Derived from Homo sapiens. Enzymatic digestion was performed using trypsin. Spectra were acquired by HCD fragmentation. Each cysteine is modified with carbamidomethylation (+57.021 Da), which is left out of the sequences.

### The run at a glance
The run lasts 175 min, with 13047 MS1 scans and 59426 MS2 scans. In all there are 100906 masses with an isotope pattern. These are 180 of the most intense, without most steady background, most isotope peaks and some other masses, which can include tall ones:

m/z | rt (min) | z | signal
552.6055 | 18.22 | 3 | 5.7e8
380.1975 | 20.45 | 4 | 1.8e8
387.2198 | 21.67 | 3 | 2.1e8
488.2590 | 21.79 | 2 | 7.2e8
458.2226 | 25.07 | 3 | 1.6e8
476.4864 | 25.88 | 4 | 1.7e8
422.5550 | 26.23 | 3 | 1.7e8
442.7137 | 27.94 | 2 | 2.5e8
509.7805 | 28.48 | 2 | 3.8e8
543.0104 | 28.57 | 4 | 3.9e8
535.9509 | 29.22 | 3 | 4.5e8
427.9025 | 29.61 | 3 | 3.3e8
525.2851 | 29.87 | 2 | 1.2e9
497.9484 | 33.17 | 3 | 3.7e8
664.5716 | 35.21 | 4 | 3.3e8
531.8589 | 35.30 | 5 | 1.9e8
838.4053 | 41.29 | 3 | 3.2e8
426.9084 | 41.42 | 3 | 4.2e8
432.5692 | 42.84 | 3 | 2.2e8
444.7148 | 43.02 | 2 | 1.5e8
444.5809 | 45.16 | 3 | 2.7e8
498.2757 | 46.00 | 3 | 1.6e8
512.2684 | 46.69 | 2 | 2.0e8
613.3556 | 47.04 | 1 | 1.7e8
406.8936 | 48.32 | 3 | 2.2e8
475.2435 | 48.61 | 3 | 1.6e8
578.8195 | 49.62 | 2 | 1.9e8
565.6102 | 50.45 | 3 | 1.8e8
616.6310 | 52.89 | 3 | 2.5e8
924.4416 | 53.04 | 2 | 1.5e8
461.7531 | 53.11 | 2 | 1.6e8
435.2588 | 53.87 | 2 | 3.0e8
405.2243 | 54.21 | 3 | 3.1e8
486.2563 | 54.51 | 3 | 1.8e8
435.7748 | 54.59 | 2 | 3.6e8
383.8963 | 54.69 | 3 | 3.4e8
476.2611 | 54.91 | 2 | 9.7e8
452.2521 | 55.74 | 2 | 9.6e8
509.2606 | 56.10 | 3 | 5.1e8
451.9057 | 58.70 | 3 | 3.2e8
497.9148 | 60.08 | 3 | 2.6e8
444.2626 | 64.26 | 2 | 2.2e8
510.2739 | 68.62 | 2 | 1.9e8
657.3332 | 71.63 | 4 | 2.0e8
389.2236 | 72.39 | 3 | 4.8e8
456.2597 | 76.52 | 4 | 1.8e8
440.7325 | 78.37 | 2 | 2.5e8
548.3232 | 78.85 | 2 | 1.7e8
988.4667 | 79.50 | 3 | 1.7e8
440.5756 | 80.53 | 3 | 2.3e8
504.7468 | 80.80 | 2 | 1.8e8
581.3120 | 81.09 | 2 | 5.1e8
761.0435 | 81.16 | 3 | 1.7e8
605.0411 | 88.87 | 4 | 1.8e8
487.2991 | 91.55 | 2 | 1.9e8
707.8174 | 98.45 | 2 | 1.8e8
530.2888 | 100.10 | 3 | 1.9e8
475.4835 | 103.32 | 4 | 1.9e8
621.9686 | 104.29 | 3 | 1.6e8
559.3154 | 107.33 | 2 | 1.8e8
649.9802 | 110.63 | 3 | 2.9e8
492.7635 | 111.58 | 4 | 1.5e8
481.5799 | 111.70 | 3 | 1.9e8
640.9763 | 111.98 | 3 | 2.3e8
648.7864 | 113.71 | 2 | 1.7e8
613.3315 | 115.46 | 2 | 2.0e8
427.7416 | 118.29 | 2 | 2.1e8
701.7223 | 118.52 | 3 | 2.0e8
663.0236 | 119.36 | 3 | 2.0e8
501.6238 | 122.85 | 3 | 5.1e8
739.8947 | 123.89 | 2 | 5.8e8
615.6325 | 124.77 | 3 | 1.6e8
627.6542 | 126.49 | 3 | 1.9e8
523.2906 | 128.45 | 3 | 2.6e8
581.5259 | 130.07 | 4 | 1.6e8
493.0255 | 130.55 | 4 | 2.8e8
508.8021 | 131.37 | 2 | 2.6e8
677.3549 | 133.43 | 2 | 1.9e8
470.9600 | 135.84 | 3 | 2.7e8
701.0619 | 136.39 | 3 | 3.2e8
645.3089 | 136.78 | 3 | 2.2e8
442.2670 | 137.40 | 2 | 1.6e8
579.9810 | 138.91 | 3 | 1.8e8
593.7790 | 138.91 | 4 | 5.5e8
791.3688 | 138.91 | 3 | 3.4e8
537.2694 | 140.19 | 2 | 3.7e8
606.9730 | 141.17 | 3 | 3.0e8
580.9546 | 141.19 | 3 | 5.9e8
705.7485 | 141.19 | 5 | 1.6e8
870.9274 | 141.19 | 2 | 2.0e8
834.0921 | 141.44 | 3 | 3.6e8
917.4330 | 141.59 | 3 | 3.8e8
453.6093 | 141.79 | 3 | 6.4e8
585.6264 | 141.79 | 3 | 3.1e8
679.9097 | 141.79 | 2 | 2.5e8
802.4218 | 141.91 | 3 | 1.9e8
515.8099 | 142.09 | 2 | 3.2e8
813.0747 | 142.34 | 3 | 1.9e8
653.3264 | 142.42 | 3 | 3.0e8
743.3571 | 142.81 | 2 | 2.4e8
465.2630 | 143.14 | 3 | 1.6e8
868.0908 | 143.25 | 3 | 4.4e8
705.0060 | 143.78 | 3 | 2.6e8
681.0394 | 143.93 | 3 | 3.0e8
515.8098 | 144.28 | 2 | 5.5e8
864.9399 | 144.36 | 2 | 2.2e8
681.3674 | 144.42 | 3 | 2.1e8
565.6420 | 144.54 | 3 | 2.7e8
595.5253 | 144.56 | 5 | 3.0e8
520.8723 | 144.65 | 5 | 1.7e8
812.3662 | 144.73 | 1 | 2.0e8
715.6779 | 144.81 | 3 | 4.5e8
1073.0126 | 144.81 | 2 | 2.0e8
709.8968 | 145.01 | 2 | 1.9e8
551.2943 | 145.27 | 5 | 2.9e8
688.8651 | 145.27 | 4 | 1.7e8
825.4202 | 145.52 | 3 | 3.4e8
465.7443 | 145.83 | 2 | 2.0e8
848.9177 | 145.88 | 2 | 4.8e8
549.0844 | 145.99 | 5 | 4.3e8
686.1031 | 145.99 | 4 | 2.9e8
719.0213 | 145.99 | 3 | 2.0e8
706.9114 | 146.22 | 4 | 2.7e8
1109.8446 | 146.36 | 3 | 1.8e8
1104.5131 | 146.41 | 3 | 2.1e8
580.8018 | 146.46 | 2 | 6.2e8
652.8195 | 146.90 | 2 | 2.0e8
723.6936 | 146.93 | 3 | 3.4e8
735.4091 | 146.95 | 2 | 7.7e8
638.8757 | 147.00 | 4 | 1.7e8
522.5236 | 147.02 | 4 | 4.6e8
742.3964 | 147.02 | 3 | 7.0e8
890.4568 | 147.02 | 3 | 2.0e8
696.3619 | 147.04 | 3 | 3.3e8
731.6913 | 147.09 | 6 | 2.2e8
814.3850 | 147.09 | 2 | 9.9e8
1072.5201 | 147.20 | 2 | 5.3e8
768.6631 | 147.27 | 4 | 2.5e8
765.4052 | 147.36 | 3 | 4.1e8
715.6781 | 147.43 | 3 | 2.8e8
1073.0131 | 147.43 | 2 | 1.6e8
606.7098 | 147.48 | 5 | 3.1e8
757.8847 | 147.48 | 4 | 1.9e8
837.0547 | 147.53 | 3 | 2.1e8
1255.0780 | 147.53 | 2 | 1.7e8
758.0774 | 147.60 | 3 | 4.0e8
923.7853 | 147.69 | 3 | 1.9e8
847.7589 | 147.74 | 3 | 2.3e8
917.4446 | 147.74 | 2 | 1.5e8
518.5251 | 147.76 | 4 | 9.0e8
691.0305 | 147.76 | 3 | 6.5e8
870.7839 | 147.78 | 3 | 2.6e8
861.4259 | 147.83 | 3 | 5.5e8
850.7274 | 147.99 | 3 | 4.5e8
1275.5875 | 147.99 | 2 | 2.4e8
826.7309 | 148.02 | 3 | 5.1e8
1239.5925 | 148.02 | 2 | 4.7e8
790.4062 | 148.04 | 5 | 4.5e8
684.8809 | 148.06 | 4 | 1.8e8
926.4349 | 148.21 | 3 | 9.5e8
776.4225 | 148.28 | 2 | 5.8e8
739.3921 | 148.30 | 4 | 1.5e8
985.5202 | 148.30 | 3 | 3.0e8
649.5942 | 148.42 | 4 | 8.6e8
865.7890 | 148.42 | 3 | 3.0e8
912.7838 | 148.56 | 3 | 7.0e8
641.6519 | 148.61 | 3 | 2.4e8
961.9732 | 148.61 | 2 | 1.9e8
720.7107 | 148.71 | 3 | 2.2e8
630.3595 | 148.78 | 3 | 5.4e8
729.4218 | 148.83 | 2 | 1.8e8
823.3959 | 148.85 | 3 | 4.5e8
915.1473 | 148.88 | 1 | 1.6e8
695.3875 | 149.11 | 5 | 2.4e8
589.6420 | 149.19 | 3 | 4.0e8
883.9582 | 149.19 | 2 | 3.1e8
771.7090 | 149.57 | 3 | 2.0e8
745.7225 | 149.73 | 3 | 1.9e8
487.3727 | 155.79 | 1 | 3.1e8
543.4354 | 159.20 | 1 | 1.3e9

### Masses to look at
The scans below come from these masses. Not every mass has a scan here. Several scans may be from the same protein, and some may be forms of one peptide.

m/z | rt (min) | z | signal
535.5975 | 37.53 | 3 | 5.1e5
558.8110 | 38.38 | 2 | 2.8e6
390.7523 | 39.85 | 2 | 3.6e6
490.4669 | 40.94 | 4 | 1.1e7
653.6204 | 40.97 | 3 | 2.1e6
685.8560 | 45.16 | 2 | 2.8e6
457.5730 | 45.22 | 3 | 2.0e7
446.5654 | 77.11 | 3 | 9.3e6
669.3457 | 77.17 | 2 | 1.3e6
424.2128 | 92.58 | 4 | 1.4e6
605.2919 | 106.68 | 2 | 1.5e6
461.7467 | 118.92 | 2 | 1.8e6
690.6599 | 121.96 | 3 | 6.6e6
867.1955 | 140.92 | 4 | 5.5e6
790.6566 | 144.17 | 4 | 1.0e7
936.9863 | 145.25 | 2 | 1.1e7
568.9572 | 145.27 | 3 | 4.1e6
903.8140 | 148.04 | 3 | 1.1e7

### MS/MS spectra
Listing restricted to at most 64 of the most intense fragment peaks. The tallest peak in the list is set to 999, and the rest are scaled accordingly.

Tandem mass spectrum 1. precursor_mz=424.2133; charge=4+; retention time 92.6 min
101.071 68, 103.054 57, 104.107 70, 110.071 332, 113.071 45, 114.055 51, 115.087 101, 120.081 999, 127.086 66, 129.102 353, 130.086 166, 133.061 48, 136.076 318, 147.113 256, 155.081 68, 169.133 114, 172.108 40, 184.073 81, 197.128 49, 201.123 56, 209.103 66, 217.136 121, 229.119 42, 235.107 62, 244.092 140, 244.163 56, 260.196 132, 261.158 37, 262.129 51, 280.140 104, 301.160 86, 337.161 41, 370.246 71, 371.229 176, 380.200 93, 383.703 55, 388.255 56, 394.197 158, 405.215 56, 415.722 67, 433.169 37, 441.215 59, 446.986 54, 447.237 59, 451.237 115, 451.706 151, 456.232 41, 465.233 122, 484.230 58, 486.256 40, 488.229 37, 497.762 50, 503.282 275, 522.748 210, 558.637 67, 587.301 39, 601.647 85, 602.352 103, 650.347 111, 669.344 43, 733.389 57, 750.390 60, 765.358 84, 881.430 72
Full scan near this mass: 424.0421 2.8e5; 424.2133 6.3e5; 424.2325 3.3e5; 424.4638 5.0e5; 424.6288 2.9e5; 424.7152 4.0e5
Peptide call: AAHGFKGPYDFDQIK
How sure: 0.99
Close rivals: none found
From: WD repeat-containing protein 44 (WDR44, Q5JSH3)
Identified fragments: 120.081: imm F, 129.102: y1-H2O, 110.071: imm H, 136.076: imm Y, 503.282: y4, 147.113: y1, 522.748: b10^2+, 371.229: y3-NH3, 130.086: y1-NH3, 244.092: DQ internal, 260.196: y2, 465.233: b9^2+, 650.347: y5, 280.140: b3, 115.087: a2, 765.358: b14-H2O^2+, 370.246: y3-H2O, 155.081: GP internal, 101.071: imm Q, 127.086: GP-CO internal, 209.103: AH internal, 484.230: b5, 388.255: y3, 383.703: b8^2+, 262.129: b3-H2O, 669.344: b7, 456.232: b9-H2O^2+, 337.161: b4, 486.256: y4-NH3, 433.169: GPYD internal

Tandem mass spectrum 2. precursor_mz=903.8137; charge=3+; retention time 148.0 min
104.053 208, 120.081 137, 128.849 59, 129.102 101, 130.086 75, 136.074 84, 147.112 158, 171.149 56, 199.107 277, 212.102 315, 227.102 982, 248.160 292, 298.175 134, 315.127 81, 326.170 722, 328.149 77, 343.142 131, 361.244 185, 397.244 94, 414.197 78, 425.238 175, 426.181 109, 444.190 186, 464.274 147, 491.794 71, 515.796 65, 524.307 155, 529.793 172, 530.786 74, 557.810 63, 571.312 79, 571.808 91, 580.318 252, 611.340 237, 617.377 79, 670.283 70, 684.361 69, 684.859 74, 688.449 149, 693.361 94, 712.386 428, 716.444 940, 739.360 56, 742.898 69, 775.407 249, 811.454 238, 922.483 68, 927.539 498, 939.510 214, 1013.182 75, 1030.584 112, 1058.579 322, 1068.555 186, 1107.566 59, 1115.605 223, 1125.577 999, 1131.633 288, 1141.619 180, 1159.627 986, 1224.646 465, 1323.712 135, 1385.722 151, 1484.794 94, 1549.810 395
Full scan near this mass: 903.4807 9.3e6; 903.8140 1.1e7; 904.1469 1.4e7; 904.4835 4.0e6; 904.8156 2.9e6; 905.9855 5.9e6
Peptide call: FSIRLVPNMTPEVVGEQVTSYLTK via the M+1 peak
How sure: 0.99
Close rivals: none found
From: Cytosolic non-specific dipeptidase (CNDP2, Q96KP4)
Identified fragments: 1125.577: y10, 1159.627: b10, 227.102: PE internal, 716.444: b6, 326.170: PEV internal, 927.539: b8, 1224.646: y11, 712.386: y6, 1549.810: y14, 1058.579: b9, 212.102: PN internal, 248.160: y2, 1131.633: a10, 199.107: TP internal, 580.318: b10^2+, 775.407: y14^2+, 811.454: y7, 611.340: y5, 939.510: y8, 104.053: imm M, 1068.555: y9, 444.190: PNMT internal, 361.244: y3, 1141.619: b10-H2O, 425.238: PEVV internal, 529.793: b9^2+, 147.112: y1, 524.307: y4, 1385.722: b12, 688.449: a6, 464.274: b8^2+, 120.081: imm F, 1323.712: y12, 343.142: PNM internal, 1030.584: a9, 129.102: y1-H2O, 693.361: b12^2+, 1484.794: b13, 571.808: b10-NH3^2+, 136.074: imm Y, 315.127: GEQ internal, 571.312: b10-H2O^2+, 617.377: b5, 414.197: VGEQ internal, 328.149: TPE internal, 130.086: y1-NH3, 684.859: b12-H2O^2+ isotope, 670.283: PNMTPE internal, 742.898: b13^2+, 684.361: b12-H2O^2+, 922.483: y8-NH3, 1107.566: y10-H2O

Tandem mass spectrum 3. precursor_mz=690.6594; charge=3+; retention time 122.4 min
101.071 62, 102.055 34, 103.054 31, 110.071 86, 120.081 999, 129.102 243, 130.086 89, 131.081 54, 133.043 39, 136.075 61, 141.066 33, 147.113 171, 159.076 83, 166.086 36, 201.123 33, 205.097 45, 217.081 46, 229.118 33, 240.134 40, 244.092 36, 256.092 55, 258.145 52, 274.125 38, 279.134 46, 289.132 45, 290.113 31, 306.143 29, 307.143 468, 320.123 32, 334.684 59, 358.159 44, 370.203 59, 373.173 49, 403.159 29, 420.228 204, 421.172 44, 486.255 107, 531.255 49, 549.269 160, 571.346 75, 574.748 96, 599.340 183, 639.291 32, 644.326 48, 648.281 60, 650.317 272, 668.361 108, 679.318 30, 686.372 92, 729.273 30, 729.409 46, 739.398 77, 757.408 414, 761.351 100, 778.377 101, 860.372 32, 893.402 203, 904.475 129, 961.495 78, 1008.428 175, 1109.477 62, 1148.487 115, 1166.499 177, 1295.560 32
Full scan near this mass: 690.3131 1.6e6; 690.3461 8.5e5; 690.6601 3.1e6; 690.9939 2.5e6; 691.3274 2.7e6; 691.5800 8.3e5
Peptide call: KEDLISAFGTDDQTEICK
How sure: 0.99
Close rivals: none found
From: Ribosome maturation protein SBDS (SBDS, Q9Y3A5)
Identified fragments: 120.081: imm F, 307.143: y2, 757.408: b7, 650.317: y5, 129.102: y1-H2O, 420.228: y3, 893.402: y7, 599.340: b5, 1166.499: y10, 1008.428: y8, 147.113: y1, 549.269: y4, 904.475: b8, 1148.487: y10-H2O, 668.361: b6-H2O, 486.255: b4, 778.377: y6, 761.351: b14^2+, 574.748: y10-H2O^2+, 686.372: b6, 130.086: y1-NH3, 159.076: SA internal, 961.495: b9, 739.398: b7-H2O, 571.346: a5, 1109.477: y9, 101.071: imm Q, 648.281: y11-H2O^2+, 370.203: b7-H2O^2+, 334.684: b6-H2O^2+, 131.081: SA-CO internal, 258.145: b2, 373.173: b3, 531.255: y4-H2O, 217.081: TD internal, 729.409: a7, 289.132: y2-H2O, 205.097: FG internal, 421.172: FGTD internal, 358.159: EDL internal, 240.134: b2-H2O, 133.043: imm C(cam), 244.092: DQ internal, 102.055: imm E, 201.123: IS internal, 141.066: SA-H2O internal, 229.118: DL internal, 1295.560: y11-H2O, 290.113: y2-NH3, 306.143: SAF internal

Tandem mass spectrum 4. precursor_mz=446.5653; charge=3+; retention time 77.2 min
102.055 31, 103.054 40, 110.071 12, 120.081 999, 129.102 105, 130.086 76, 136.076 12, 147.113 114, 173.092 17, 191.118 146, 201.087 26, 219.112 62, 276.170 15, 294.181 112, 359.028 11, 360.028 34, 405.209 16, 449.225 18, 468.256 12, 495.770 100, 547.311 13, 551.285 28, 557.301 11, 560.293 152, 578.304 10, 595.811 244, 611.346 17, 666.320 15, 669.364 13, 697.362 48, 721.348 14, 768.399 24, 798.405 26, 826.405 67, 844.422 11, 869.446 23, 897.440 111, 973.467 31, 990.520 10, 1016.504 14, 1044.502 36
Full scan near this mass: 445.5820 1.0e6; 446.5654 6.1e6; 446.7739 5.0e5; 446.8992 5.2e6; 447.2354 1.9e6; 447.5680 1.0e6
Peptide call: FAELRSPNEFK
How sure: 0.99
Close rivals: none found
From: Cytosolic non-specific dipeptidase (CNDP2, Q96KP4)
Identified fragments: 120.081: imm F, 595.811: y10^2+, 560.293: y9^2+, 191.118: a2, 147.113: y1, 294.181: y2, 129.102: y1-H2O, 495.770: y8^2+, 130.086: y1-NH3, 219.112: b2, 1044.502: b9, 102.055: imm E, 551.285: y9-H2O^2+, 201.087: AE internal, 173.092: AE-CO internal, 405.209: y3-H2O, 276.170: y2-H2O, 721.348: y6

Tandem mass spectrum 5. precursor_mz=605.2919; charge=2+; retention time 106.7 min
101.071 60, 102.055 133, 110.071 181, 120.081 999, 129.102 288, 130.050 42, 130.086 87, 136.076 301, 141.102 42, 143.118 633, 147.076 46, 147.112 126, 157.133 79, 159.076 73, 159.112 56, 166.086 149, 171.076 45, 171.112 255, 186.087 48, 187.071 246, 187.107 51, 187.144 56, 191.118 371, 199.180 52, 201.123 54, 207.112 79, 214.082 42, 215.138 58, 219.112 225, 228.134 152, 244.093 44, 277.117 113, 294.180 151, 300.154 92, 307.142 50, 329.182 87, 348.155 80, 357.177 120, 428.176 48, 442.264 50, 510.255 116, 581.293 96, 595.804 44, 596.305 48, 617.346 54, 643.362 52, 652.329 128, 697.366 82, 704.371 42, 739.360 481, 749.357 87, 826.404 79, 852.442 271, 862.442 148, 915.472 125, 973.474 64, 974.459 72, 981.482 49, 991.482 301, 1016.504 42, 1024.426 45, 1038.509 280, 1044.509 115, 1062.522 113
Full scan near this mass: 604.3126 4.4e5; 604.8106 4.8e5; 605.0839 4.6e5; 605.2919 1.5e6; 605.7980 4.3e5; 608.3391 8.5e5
Peptide call: FAELRSPNEF
How sure: 0.90
Close rivals: none found
From: Cytosolic non-specific dipeptidase (CNDP2, Q96KP4)
Identified fragments: 120.081: imm F, 191.118: a2, 991.482: y8, 219.112: b2, 166.086: y1, 862.442: y7, 102.055: imm E, 915.472: b8, 1044.509: b9, 1062.522: y9, 277.117: y2-H2O, 749.357: y6, 348.155: b3, 974.459: y8-NH3, 973.474: y8-H2O, 617.346: b5, 428.176: SPNE internal, 704.371: b6

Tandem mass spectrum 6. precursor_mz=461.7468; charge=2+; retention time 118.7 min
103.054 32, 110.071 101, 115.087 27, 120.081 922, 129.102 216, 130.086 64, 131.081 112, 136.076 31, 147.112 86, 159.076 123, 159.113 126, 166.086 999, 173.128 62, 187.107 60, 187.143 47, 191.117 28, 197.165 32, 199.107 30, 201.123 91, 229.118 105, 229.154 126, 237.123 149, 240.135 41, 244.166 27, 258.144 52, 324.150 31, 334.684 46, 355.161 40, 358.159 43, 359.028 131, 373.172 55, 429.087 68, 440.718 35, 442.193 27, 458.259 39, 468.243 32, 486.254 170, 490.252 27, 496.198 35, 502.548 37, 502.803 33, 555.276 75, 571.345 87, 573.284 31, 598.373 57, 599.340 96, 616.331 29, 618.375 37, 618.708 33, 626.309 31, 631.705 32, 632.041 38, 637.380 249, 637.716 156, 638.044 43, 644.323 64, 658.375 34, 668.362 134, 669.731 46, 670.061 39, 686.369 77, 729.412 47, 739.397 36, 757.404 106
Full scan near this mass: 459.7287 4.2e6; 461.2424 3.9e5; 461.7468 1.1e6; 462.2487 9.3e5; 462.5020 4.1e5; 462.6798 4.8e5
Relative to scan 3, this peptide measures about 1147.48 Da lighter. Recurring here: scan 3's b2, b3, b4, b5, b6 and b7.
Peptide call: KEDLISAF
How sure: 0.99
Close rivals: none found
From: Ribosome maturation protein SBDS (SBDS, Q9Y3A5)
Identified fragments: 166.086: y1, 120.081: imm F, 486.254: b4, 237.123: y2, 668.362: b6-H2O, 159.076: SA internal, 131.081: SA-CO internal, 757.404: b7, 229.118: DL internal, 599.340: b5, 201.123: IS internal, 571.345: a5, 686.369: b6, 173.128: IS-CO internal, 373.172: b3, 258.144: b2, 729.412: a7, 334.684: b6-H2O^2+, 358.159: EDL internal, 240.135: b2-H2O, 355.161: b3-H2O, 458.259: a4, 739.397: b7-H2O, 658.375: a6, 468.243: b4-H2O, 324.150: y3

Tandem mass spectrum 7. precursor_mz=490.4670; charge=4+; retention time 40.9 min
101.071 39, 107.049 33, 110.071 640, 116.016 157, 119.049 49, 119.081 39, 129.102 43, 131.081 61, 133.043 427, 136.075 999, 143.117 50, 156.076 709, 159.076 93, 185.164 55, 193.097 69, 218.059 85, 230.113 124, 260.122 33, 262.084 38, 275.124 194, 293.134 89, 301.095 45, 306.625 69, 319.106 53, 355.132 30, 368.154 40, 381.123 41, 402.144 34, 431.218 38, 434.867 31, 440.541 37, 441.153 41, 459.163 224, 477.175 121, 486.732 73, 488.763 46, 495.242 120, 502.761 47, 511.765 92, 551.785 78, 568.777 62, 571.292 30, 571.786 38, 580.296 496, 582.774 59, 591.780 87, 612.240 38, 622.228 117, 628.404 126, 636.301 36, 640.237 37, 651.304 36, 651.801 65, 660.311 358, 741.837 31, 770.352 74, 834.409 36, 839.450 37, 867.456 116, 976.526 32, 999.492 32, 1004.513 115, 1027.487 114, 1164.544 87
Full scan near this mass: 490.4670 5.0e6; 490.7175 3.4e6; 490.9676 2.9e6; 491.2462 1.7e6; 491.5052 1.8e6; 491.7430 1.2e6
Peptide call: TGTCGYCGLQFRQHHH
How sure: 0.99
Close rivals: none found
From: NADH dehydrogenase [ubiquinone] iron-sulfur protein 6, mitochondrial (NDUFS6, O75380)
Identified fragments: 136.075: imm Y, 156.076: y1, 110.071: imm H, 580.296: y9^2+, 133.043: imm C(cam), 660.311: y10^2+, 459.163: b5-H2O, 275.124: y2-H2O, 477.175: b5, 495.242: y7^2+, 622.228: b6-H2O, 159.076: b2, 293.134: y2, 218.059: CG internal, 551.785: y8^2+, 770.352: y12^2+, 486.732: y7-NH3^2+, 651.801: y10-NH3^2+, 131.081: a2, 319.106: GTC internal, 301.095: GTC-H2O internal, 381.123: CGY internal, 101.071: imm Q, 571.786: y9-NH3^2+, 431.218: y6^2+, 612.240: a6, 262.084: TC internal, 440.541: y10^3+, 640.237: b6, 402.144: b4-H2O, 260.122: b3, 741.837: y11^2+

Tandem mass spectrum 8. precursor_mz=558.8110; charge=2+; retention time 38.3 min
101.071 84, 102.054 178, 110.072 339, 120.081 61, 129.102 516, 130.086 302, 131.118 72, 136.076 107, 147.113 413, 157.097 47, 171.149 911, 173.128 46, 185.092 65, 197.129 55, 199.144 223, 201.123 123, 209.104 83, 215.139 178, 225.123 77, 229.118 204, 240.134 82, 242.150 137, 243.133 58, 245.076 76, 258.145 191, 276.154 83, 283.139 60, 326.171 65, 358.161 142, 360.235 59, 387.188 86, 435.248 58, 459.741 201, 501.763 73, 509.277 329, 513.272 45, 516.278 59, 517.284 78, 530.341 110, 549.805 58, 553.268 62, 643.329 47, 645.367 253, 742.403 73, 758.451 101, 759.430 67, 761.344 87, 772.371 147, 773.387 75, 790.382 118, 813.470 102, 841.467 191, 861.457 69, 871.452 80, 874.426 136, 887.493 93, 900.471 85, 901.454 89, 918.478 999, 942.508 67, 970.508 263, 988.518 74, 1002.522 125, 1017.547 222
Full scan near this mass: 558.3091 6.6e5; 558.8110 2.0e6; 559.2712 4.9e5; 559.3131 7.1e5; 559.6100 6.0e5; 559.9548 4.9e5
Peptide call: VVGWRSGVEK
How sure: 0.99
Close rivals: none found
From: Ribosome maturation protein SBDS (SBDS, Q9Y3A5)
Identified fragments: 918.478: y8, 171.149: a2, 129.102: y1-H2O, 147.113: y1, 509.277: y9^2+, 130.086: y1-NH3, 970.508: b9, 199.144: b2, 1017.547: y9, 229.118: VE internal, 459.741: y8^2+, 258.145: y2-H2O, 841.467: b8, 102.054: imm E, 201.123: VE-CO internal, 813.470: a8, 901.454: y8-NH3, 900.471: y8-H2O, 276.154: y2, 742.403: b7, 861.457: y7, 549.805: p-H2O^2+, 157.097: VG internal

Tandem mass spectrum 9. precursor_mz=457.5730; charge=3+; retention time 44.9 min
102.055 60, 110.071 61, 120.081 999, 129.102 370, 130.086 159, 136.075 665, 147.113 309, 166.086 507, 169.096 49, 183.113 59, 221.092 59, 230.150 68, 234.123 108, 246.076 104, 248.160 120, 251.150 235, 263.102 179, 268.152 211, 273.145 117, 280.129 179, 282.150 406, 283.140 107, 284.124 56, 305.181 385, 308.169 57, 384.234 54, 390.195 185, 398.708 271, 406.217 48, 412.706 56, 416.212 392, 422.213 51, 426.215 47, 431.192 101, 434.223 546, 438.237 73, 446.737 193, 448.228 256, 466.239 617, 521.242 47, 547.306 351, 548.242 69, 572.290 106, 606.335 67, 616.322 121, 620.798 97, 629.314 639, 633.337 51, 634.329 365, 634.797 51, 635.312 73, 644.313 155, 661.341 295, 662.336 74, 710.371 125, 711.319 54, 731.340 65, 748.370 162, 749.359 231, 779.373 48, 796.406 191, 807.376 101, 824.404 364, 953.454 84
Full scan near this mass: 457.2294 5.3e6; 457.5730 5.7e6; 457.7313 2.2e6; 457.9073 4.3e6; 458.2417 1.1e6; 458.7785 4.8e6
Peptide call: LNRYNYIEGTK
How sure: 0.90
Close rivals: LNRNYYIEGTK (prob. 0.10)
From: Cytosolic non-specific dipeptidase (CNDP2, Q96KP4)
Identified fragments, taking the likeliest candidate: 136.075: imm Y, 629.314: y10^2+, 434.223: y4, 416.212: y4-H2O, 305.181: y3, 129.102: y1-H2O, 824.404: b6, 147.113: y1, 661.341: b5, 796.406: a6, 130.086: y1-NH3, 644.313: b5-NH3, 710.371: y6, 248.160: y2, 572.290: y9^2+, 807.376: b6-NH3, 620.798: y10-NH3^2+, 230.150: y2-H2O, 102.055: imm E, 412.706: b6^2+, 384.234: b3

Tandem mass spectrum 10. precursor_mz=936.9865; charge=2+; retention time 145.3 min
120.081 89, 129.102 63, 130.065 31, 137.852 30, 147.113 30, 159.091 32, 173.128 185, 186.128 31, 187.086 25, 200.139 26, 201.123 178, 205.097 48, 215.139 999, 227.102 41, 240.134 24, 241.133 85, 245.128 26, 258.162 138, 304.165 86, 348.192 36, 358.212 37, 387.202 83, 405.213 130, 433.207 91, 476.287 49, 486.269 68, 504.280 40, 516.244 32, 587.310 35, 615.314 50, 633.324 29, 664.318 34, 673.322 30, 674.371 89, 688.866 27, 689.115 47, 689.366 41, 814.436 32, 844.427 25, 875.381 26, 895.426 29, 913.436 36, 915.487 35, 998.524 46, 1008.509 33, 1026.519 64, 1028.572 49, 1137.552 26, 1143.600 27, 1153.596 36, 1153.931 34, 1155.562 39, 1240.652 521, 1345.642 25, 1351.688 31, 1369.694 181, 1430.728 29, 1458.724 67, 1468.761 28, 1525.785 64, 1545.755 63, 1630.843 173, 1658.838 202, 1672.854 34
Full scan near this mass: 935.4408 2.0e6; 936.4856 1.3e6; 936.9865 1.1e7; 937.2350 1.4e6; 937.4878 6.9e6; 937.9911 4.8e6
Peptide call: TVFGVEPDLTREGGSIPV
How sure: 0.99
Close rivals: none found
From: Cytosolic non-specific dipeptidase (CNDP2, Q96KP4)
Identified fragments: 215.139: y2, 1240.652: y12, 1658.838: b16, 173.128: a2, 1369.694: y13, 201.123: b2, 1630.843: a16, 405.213: b4, 433.207: FGVE internal, 120.081: imm F, 304.165: VFG internal, 387.202: b4-H2O, 486.269: b5-H2O, 1458.724: b14, 1525.785: y15, 1545.755: b15, 615.314: b6-H2O, 1028.572: y10, 476.287: a5, 205.097: FG internal, 227.102: EP internal, 504.280: b5, 348.192: b3, 915.487: y9, 1672.854: y16, 814.436: y8, 1351.688: y13-H2O, 1430.728: a14, 633.324: b6, 1468.761: y14, 1143.600: y11

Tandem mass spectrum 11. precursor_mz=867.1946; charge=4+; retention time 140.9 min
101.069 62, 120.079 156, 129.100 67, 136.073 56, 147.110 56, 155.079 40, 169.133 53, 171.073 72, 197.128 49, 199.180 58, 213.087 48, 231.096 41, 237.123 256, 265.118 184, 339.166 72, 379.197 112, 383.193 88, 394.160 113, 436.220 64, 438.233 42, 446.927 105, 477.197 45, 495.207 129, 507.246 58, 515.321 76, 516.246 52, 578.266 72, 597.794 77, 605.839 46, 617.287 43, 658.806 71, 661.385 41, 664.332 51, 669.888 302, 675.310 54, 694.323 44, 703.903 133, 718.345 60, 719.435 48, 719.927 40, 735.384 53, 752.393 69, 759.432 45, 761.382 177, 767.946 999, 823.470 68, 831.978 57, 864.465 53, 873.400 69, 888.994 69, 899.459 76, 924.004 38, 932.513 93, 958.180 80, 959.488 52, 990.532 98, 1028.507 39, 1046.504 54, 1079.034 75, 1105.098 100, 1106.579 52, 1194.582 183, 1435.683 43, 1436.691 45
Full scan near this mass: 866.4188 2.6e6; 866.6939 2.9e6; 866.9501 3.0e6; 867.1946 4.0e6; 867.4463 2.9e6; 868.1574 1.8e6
Peptide call: TYETPPPSPGLDPTFSNQPVPPDAVRMVGIRK via the M+2 peak
How sure: 0.90
Close rivals: none found
From: MAGUK p55 subfamily member 2 (MPP2, Q14168)
Identified fragments: 767.946: y14^2+, 669.888: y12^2+, 237.123: a2, 265.118: b2, 120.079: imm F, 495.207: b4, 394.160: b3, 379.197: PPPS internal, 446.927: y12^3+, 1105.098: y20^2+, 990.532: y28^3+, 932.513: y17^2+, 383.193: PGLD internal, 958.180: y27^3+, 515.321: y9^2+, 339.166: PSPG internal, 888.994: y16^2+, 873.400: b8, 823.470: y15-NH3^2+, 436.220: PPSPG internal, 831.978: y15^2+, 136.073: imm Y, 147.110: y1, 675.310: PTFSNQ internal, 169.133: PV-CO internal, 864.465: y24^3+, 197.128: PV internal, 213.087: DP internal, 477.197: b4-H2O, 1436.691: b14-H2O isotope, 759.432: y14-NH3^2+, 1435.683: b14-H2O, 231.096: ET internal, 924.004: y17-NH3^2+

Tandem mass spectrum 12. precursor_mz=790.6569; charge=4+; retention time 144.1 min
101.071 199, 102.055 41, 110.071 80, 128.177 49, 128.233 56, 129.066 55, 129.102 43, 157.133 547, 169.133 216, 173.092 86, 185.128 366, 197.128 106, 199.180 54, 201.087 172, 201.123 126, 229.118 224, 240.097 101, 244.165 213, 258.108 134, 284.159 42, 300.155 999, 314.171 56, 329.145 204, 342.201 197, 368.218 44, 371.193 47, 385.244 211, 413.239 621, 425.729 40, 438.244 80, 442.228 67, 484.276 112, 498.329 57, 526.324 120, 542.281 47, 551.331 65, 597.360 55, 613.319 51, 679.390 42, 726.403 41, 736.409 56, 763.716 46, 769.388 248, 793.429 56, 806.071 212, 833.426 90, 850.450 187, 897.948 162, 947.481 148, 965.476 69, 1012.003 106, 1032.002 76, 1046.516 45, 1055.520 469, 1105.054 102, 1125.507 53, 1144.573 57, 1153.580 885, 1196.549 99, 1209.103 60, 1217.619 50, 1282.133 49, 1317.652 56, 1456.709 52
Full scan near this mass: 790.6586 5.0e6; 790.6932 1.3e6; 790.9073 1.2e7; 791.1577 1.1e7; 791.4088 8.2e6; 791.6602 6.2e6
Peptide call: AIDLIAEQPVSEVETRVIACDGGGGALGHPK
How sure: 0.99
Close rivals: none found
From: NADH dehydrogenase [ubiquinone] iron-sulfur protein 6, mitochondrial (NDUFS6, O75380)
Identified fragments: 300.155: b3, 1153.580: y23^2+, 413.239: b4, 157.133: a2, 1055.520: y21^2+, 185.128: b2, 769.388: y23^3+, 229.118: ID internal, 169.133: PV-CO internal, 244.165: y2, 385.244: a4, 329.145: AEQ internal, 101.071: imm Q, 342.201: IDL internal, 850.450: y10, 201.087: AE internal, 897.948: y18^2+, 947.481: y19^2+, 258.108: EQ internal, 201.123: ID-CO internal, 526.324: b5, 1012.003: y20^2+, 197.128: PV internal, 1105.054: y22^2+, 240.097: EQ-H2O internal, 1196.549: y13, 833.426: y17^2+, 173.092: AE-CO internal, 110.071: imm H, 438.244: y4, 965.476: y11, 442.228: IAEQ internal, 551.331: y5, 1209.103: y24-NH3^2+, 498.329: a5, 1144.573: y23-H2O^2+, 314.171: IAE internal, 736.409: y8, 1317.652: y26^2+, 793.429: y9, 597.360: b6, 129.066: GA internal, 1125.507: y12, 1217.619: y24^2+, 1282.133: y25^2+, 1046.516: y21-H2O^2+, 129.102: y1-H2O, 284.159: y10^3+, 679.390: y7, 102.055: imm E, 726.403: b7, 425.729: y10^2+

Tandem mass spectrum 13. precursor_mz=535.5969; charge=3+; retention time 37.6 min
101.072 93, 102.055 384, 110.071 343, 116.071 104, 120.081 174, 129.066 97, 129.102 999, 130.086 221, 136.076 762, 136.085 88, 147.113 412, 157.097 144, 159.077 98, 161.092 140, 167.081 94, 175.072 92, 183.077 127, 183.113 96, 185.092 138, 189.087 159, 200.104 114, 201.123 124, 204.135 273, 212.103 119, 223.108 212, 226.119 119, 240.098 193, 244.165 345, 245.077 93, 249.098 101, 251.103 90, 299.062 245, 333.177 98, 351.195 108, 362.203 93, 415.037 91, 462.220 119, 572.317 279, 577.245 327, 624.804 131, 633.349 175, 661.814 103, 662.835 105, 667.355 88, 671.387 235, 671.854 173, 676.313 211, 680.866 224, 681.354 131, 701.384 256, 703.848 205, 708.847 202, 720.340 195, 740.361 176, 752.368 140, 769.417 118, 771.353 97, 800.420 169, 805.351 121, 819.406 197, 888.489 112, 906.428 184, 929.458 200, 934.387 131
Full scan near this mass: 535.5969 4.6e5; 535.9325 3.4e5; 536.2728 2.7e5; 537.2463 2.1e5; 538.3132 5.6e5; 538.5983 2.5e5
Peptide call: TSGRVAVEEVDEEGK
How sure: 0.99
Close rivals: none found
From: Prelamin-A/C (LMNA, P02545)
Identified fragments: 129.102: y1-H2O, 147.113: y1, 102.055: imm E, 577.245: y5, 572.317: b6, 204.135: y2, 671.387: b7, 130.086: y1-NH3, 676.313: y6, 708.847: y13^2+, 929.458: b9, 800.420: b8, 189.087: b2, 161.092: a2, 752.368: y14^2+, 934.387: y8, 805.351: y7, 462.220: y4, 333.177: y3

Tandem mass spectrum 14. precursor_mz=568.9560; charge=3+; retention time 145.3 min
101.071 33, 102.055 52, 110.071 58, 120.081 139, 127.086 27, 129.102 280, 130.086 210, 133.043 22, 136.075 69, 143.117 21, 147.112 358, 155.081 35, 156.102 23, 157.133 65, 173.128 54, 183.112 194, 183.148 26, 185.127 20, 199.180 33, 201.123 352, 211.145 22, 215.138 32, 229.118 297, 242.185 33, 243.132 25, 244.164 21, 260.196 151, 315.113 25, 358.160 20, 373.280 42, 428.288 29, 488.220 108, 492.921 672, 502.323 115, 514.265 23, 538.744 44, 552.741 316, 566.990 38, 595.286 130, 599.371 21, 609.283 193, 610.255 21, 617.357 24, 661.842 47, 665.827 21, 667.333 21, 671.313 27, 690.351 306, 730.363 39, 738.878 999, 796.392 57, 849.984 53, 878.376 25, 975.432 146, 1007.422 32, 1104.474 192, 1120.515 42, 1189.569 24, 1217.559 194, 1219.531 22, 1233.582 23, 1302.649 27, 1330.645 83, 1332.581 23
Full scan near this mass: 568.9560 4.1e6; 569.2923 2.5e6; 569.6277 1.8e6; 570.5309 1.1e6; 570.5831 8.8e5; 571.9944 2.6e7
Peptide call: IDPGCFREIDELIK
How sure: 0.99
Close rivals: none found
From: Ribosome maturation protein SBDS (SBDS, Q9Y3A5)
Identified fragments: 738.878: y12^2+, 492.921: y12^3+, 147.112: y1, 201.123: a2, 690.351: y11^2+, 229.118: b2, 129.102: y1-H2O, 130.086: y1-NH3, 260.196: y2, 975.432: b8, 120.081: imm F, 502.323: y4, 488.220: b8^2+, 796.392: y13^2+, 102.055: imm E, 661.842: y10^2+, 373.280: y3, 730.363: y12-NH3^2+, 155.081: PG internal, 242.185: y2-H2O, 215.138: EI-CO internal, 127.086: PG-CO internal, 243.132: EI internal, 315.113: PGC internal, 1332.581: b11, 133.043: imm C(cam), 358.160: EID internal

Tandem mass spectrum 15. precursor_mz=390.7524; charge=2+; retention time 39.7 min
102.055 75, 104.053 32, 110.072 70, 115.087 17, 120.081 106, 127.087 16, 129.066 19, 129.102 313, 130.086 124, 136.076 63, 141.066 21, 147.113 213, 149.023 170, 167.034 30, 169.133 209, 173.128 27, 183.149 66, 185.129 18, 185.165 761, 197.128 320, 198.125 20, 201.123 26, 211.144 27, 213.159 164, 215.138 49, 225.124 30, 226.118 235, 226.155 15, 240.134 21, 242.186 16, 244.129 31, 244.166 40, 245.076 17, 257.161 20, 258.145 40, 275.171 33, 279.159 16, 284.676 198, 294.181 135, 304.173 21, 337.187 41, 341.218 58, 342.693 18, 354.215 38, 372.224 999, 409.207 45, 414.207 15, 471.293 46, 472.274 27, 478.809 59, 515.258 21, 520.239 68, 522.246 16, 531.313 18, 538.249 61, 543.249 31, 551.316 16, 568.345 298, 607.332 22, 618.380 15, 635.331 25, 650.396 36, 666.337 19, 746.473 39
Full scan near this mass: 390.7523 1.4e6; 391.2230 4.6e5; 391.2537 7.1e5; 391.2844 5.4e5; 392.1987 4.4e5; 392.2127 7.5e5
Peptide call: VLPVPQK
How sure: 0.95
Close rivals: none found
From: Beta-casein (CSN2, P02666, Bos taurus), a common contaminant
Identified fragments: 372.224: y3, 185.165: a2, 197.128: PV internal, 129.102: y1-H2O, 568.345: y5, 226.118: PQ internal, 147.113: y1, 169.133: PV-CO internal, 284.676: y5^2+, 213.159: b2, 294.181: PVP internal, 130.086: y1-NH3, 183.149: LP-CO internal, 341.218: y6^2+, 471.293: y4, 258.145: y2-NH3, 354.215: y3-H2O, 275.171: y2, 211.144: LP internal, 198.125: PQ-CO internal, 257.161: y2-H2O, 551.316: y5-NH3

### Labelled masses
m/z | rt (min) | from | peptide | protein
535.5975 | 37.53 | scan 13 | TSGRVAVEEVDEEGK | LMNA
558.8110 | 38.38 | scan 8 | VVGWRSGVEK | SBDS
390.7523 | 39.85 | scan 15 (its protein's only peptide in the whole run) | VLPVPQK | CSN2 of Bos taurus, a contaminant (rests on one peptide)
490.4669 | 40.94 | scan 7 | TGTCGYCGLQFRQHHH | NDUFS6
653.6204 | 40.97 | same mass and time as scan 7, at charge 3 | TGTCGYCGLQFRQHHH | NDUFS6
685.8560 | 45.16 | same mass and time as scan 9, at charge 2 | LNRYNYIEGTK | CNDP2
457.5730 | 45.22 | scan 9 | LNRYNYIEGTK | CNDP2
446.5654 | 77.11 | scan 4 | FAELRSPNEFK | CNDP2
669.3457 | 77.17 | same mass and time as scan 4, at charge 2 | FAELRSPNEFK | CNDP2
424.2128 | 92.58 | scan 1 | AAHGFKGPYDFDQIK | WDR44
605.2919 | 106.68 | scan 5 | FAELRSPNEF | CNDP2
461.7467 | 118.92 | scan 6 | KEDLISAF | SBDS
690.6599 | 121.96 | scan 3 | KEDLISAFGTDDQTEICK | SBDS
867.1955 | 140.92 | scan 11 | TYETPPPSPGLDPTFSNQPVPPDAVRMVGIRK via the M+2 peak | MPP2
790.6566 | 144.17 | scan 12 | AIDLIAEQPVSEVETRVIACDGGGGALGHPK | NDUFS6
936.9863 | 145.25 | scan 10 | TVFGVEPDLTREGGSIPV | CNDP2
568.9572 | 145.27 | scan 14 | IDPGCFREIDELIK | SBDS
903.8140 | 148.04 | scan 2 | FSIRLVPNMTPEVVGEQVTSYLTK via the M+1 peak | CNDP2

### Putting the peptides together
- Scans 2, 4, 5, 9 and 10: 5 peptides of Cytosolic non-specific dipeptidase (CNDP2, Q96KP4). These scans cover residues 340-363, 365-375, 403-420 and 451-461 of its 475 residues.
- Scans 3, 6, 8 and 14: 4 peptides of Ribosome maturation protein SBDS (SBDS, Q9Y3A5). These scans cover residues 36-45, 68-85 and 212-225 of its 250 residues.
- Scans 7 and 12: 2 peptides of NADH dehydrogenase [ubiquinone] iron-sulfur protein 6, mitochondrial (NDUFS6, O75380). These scans cover residues 68-98 and 109-124 of its 124 residues.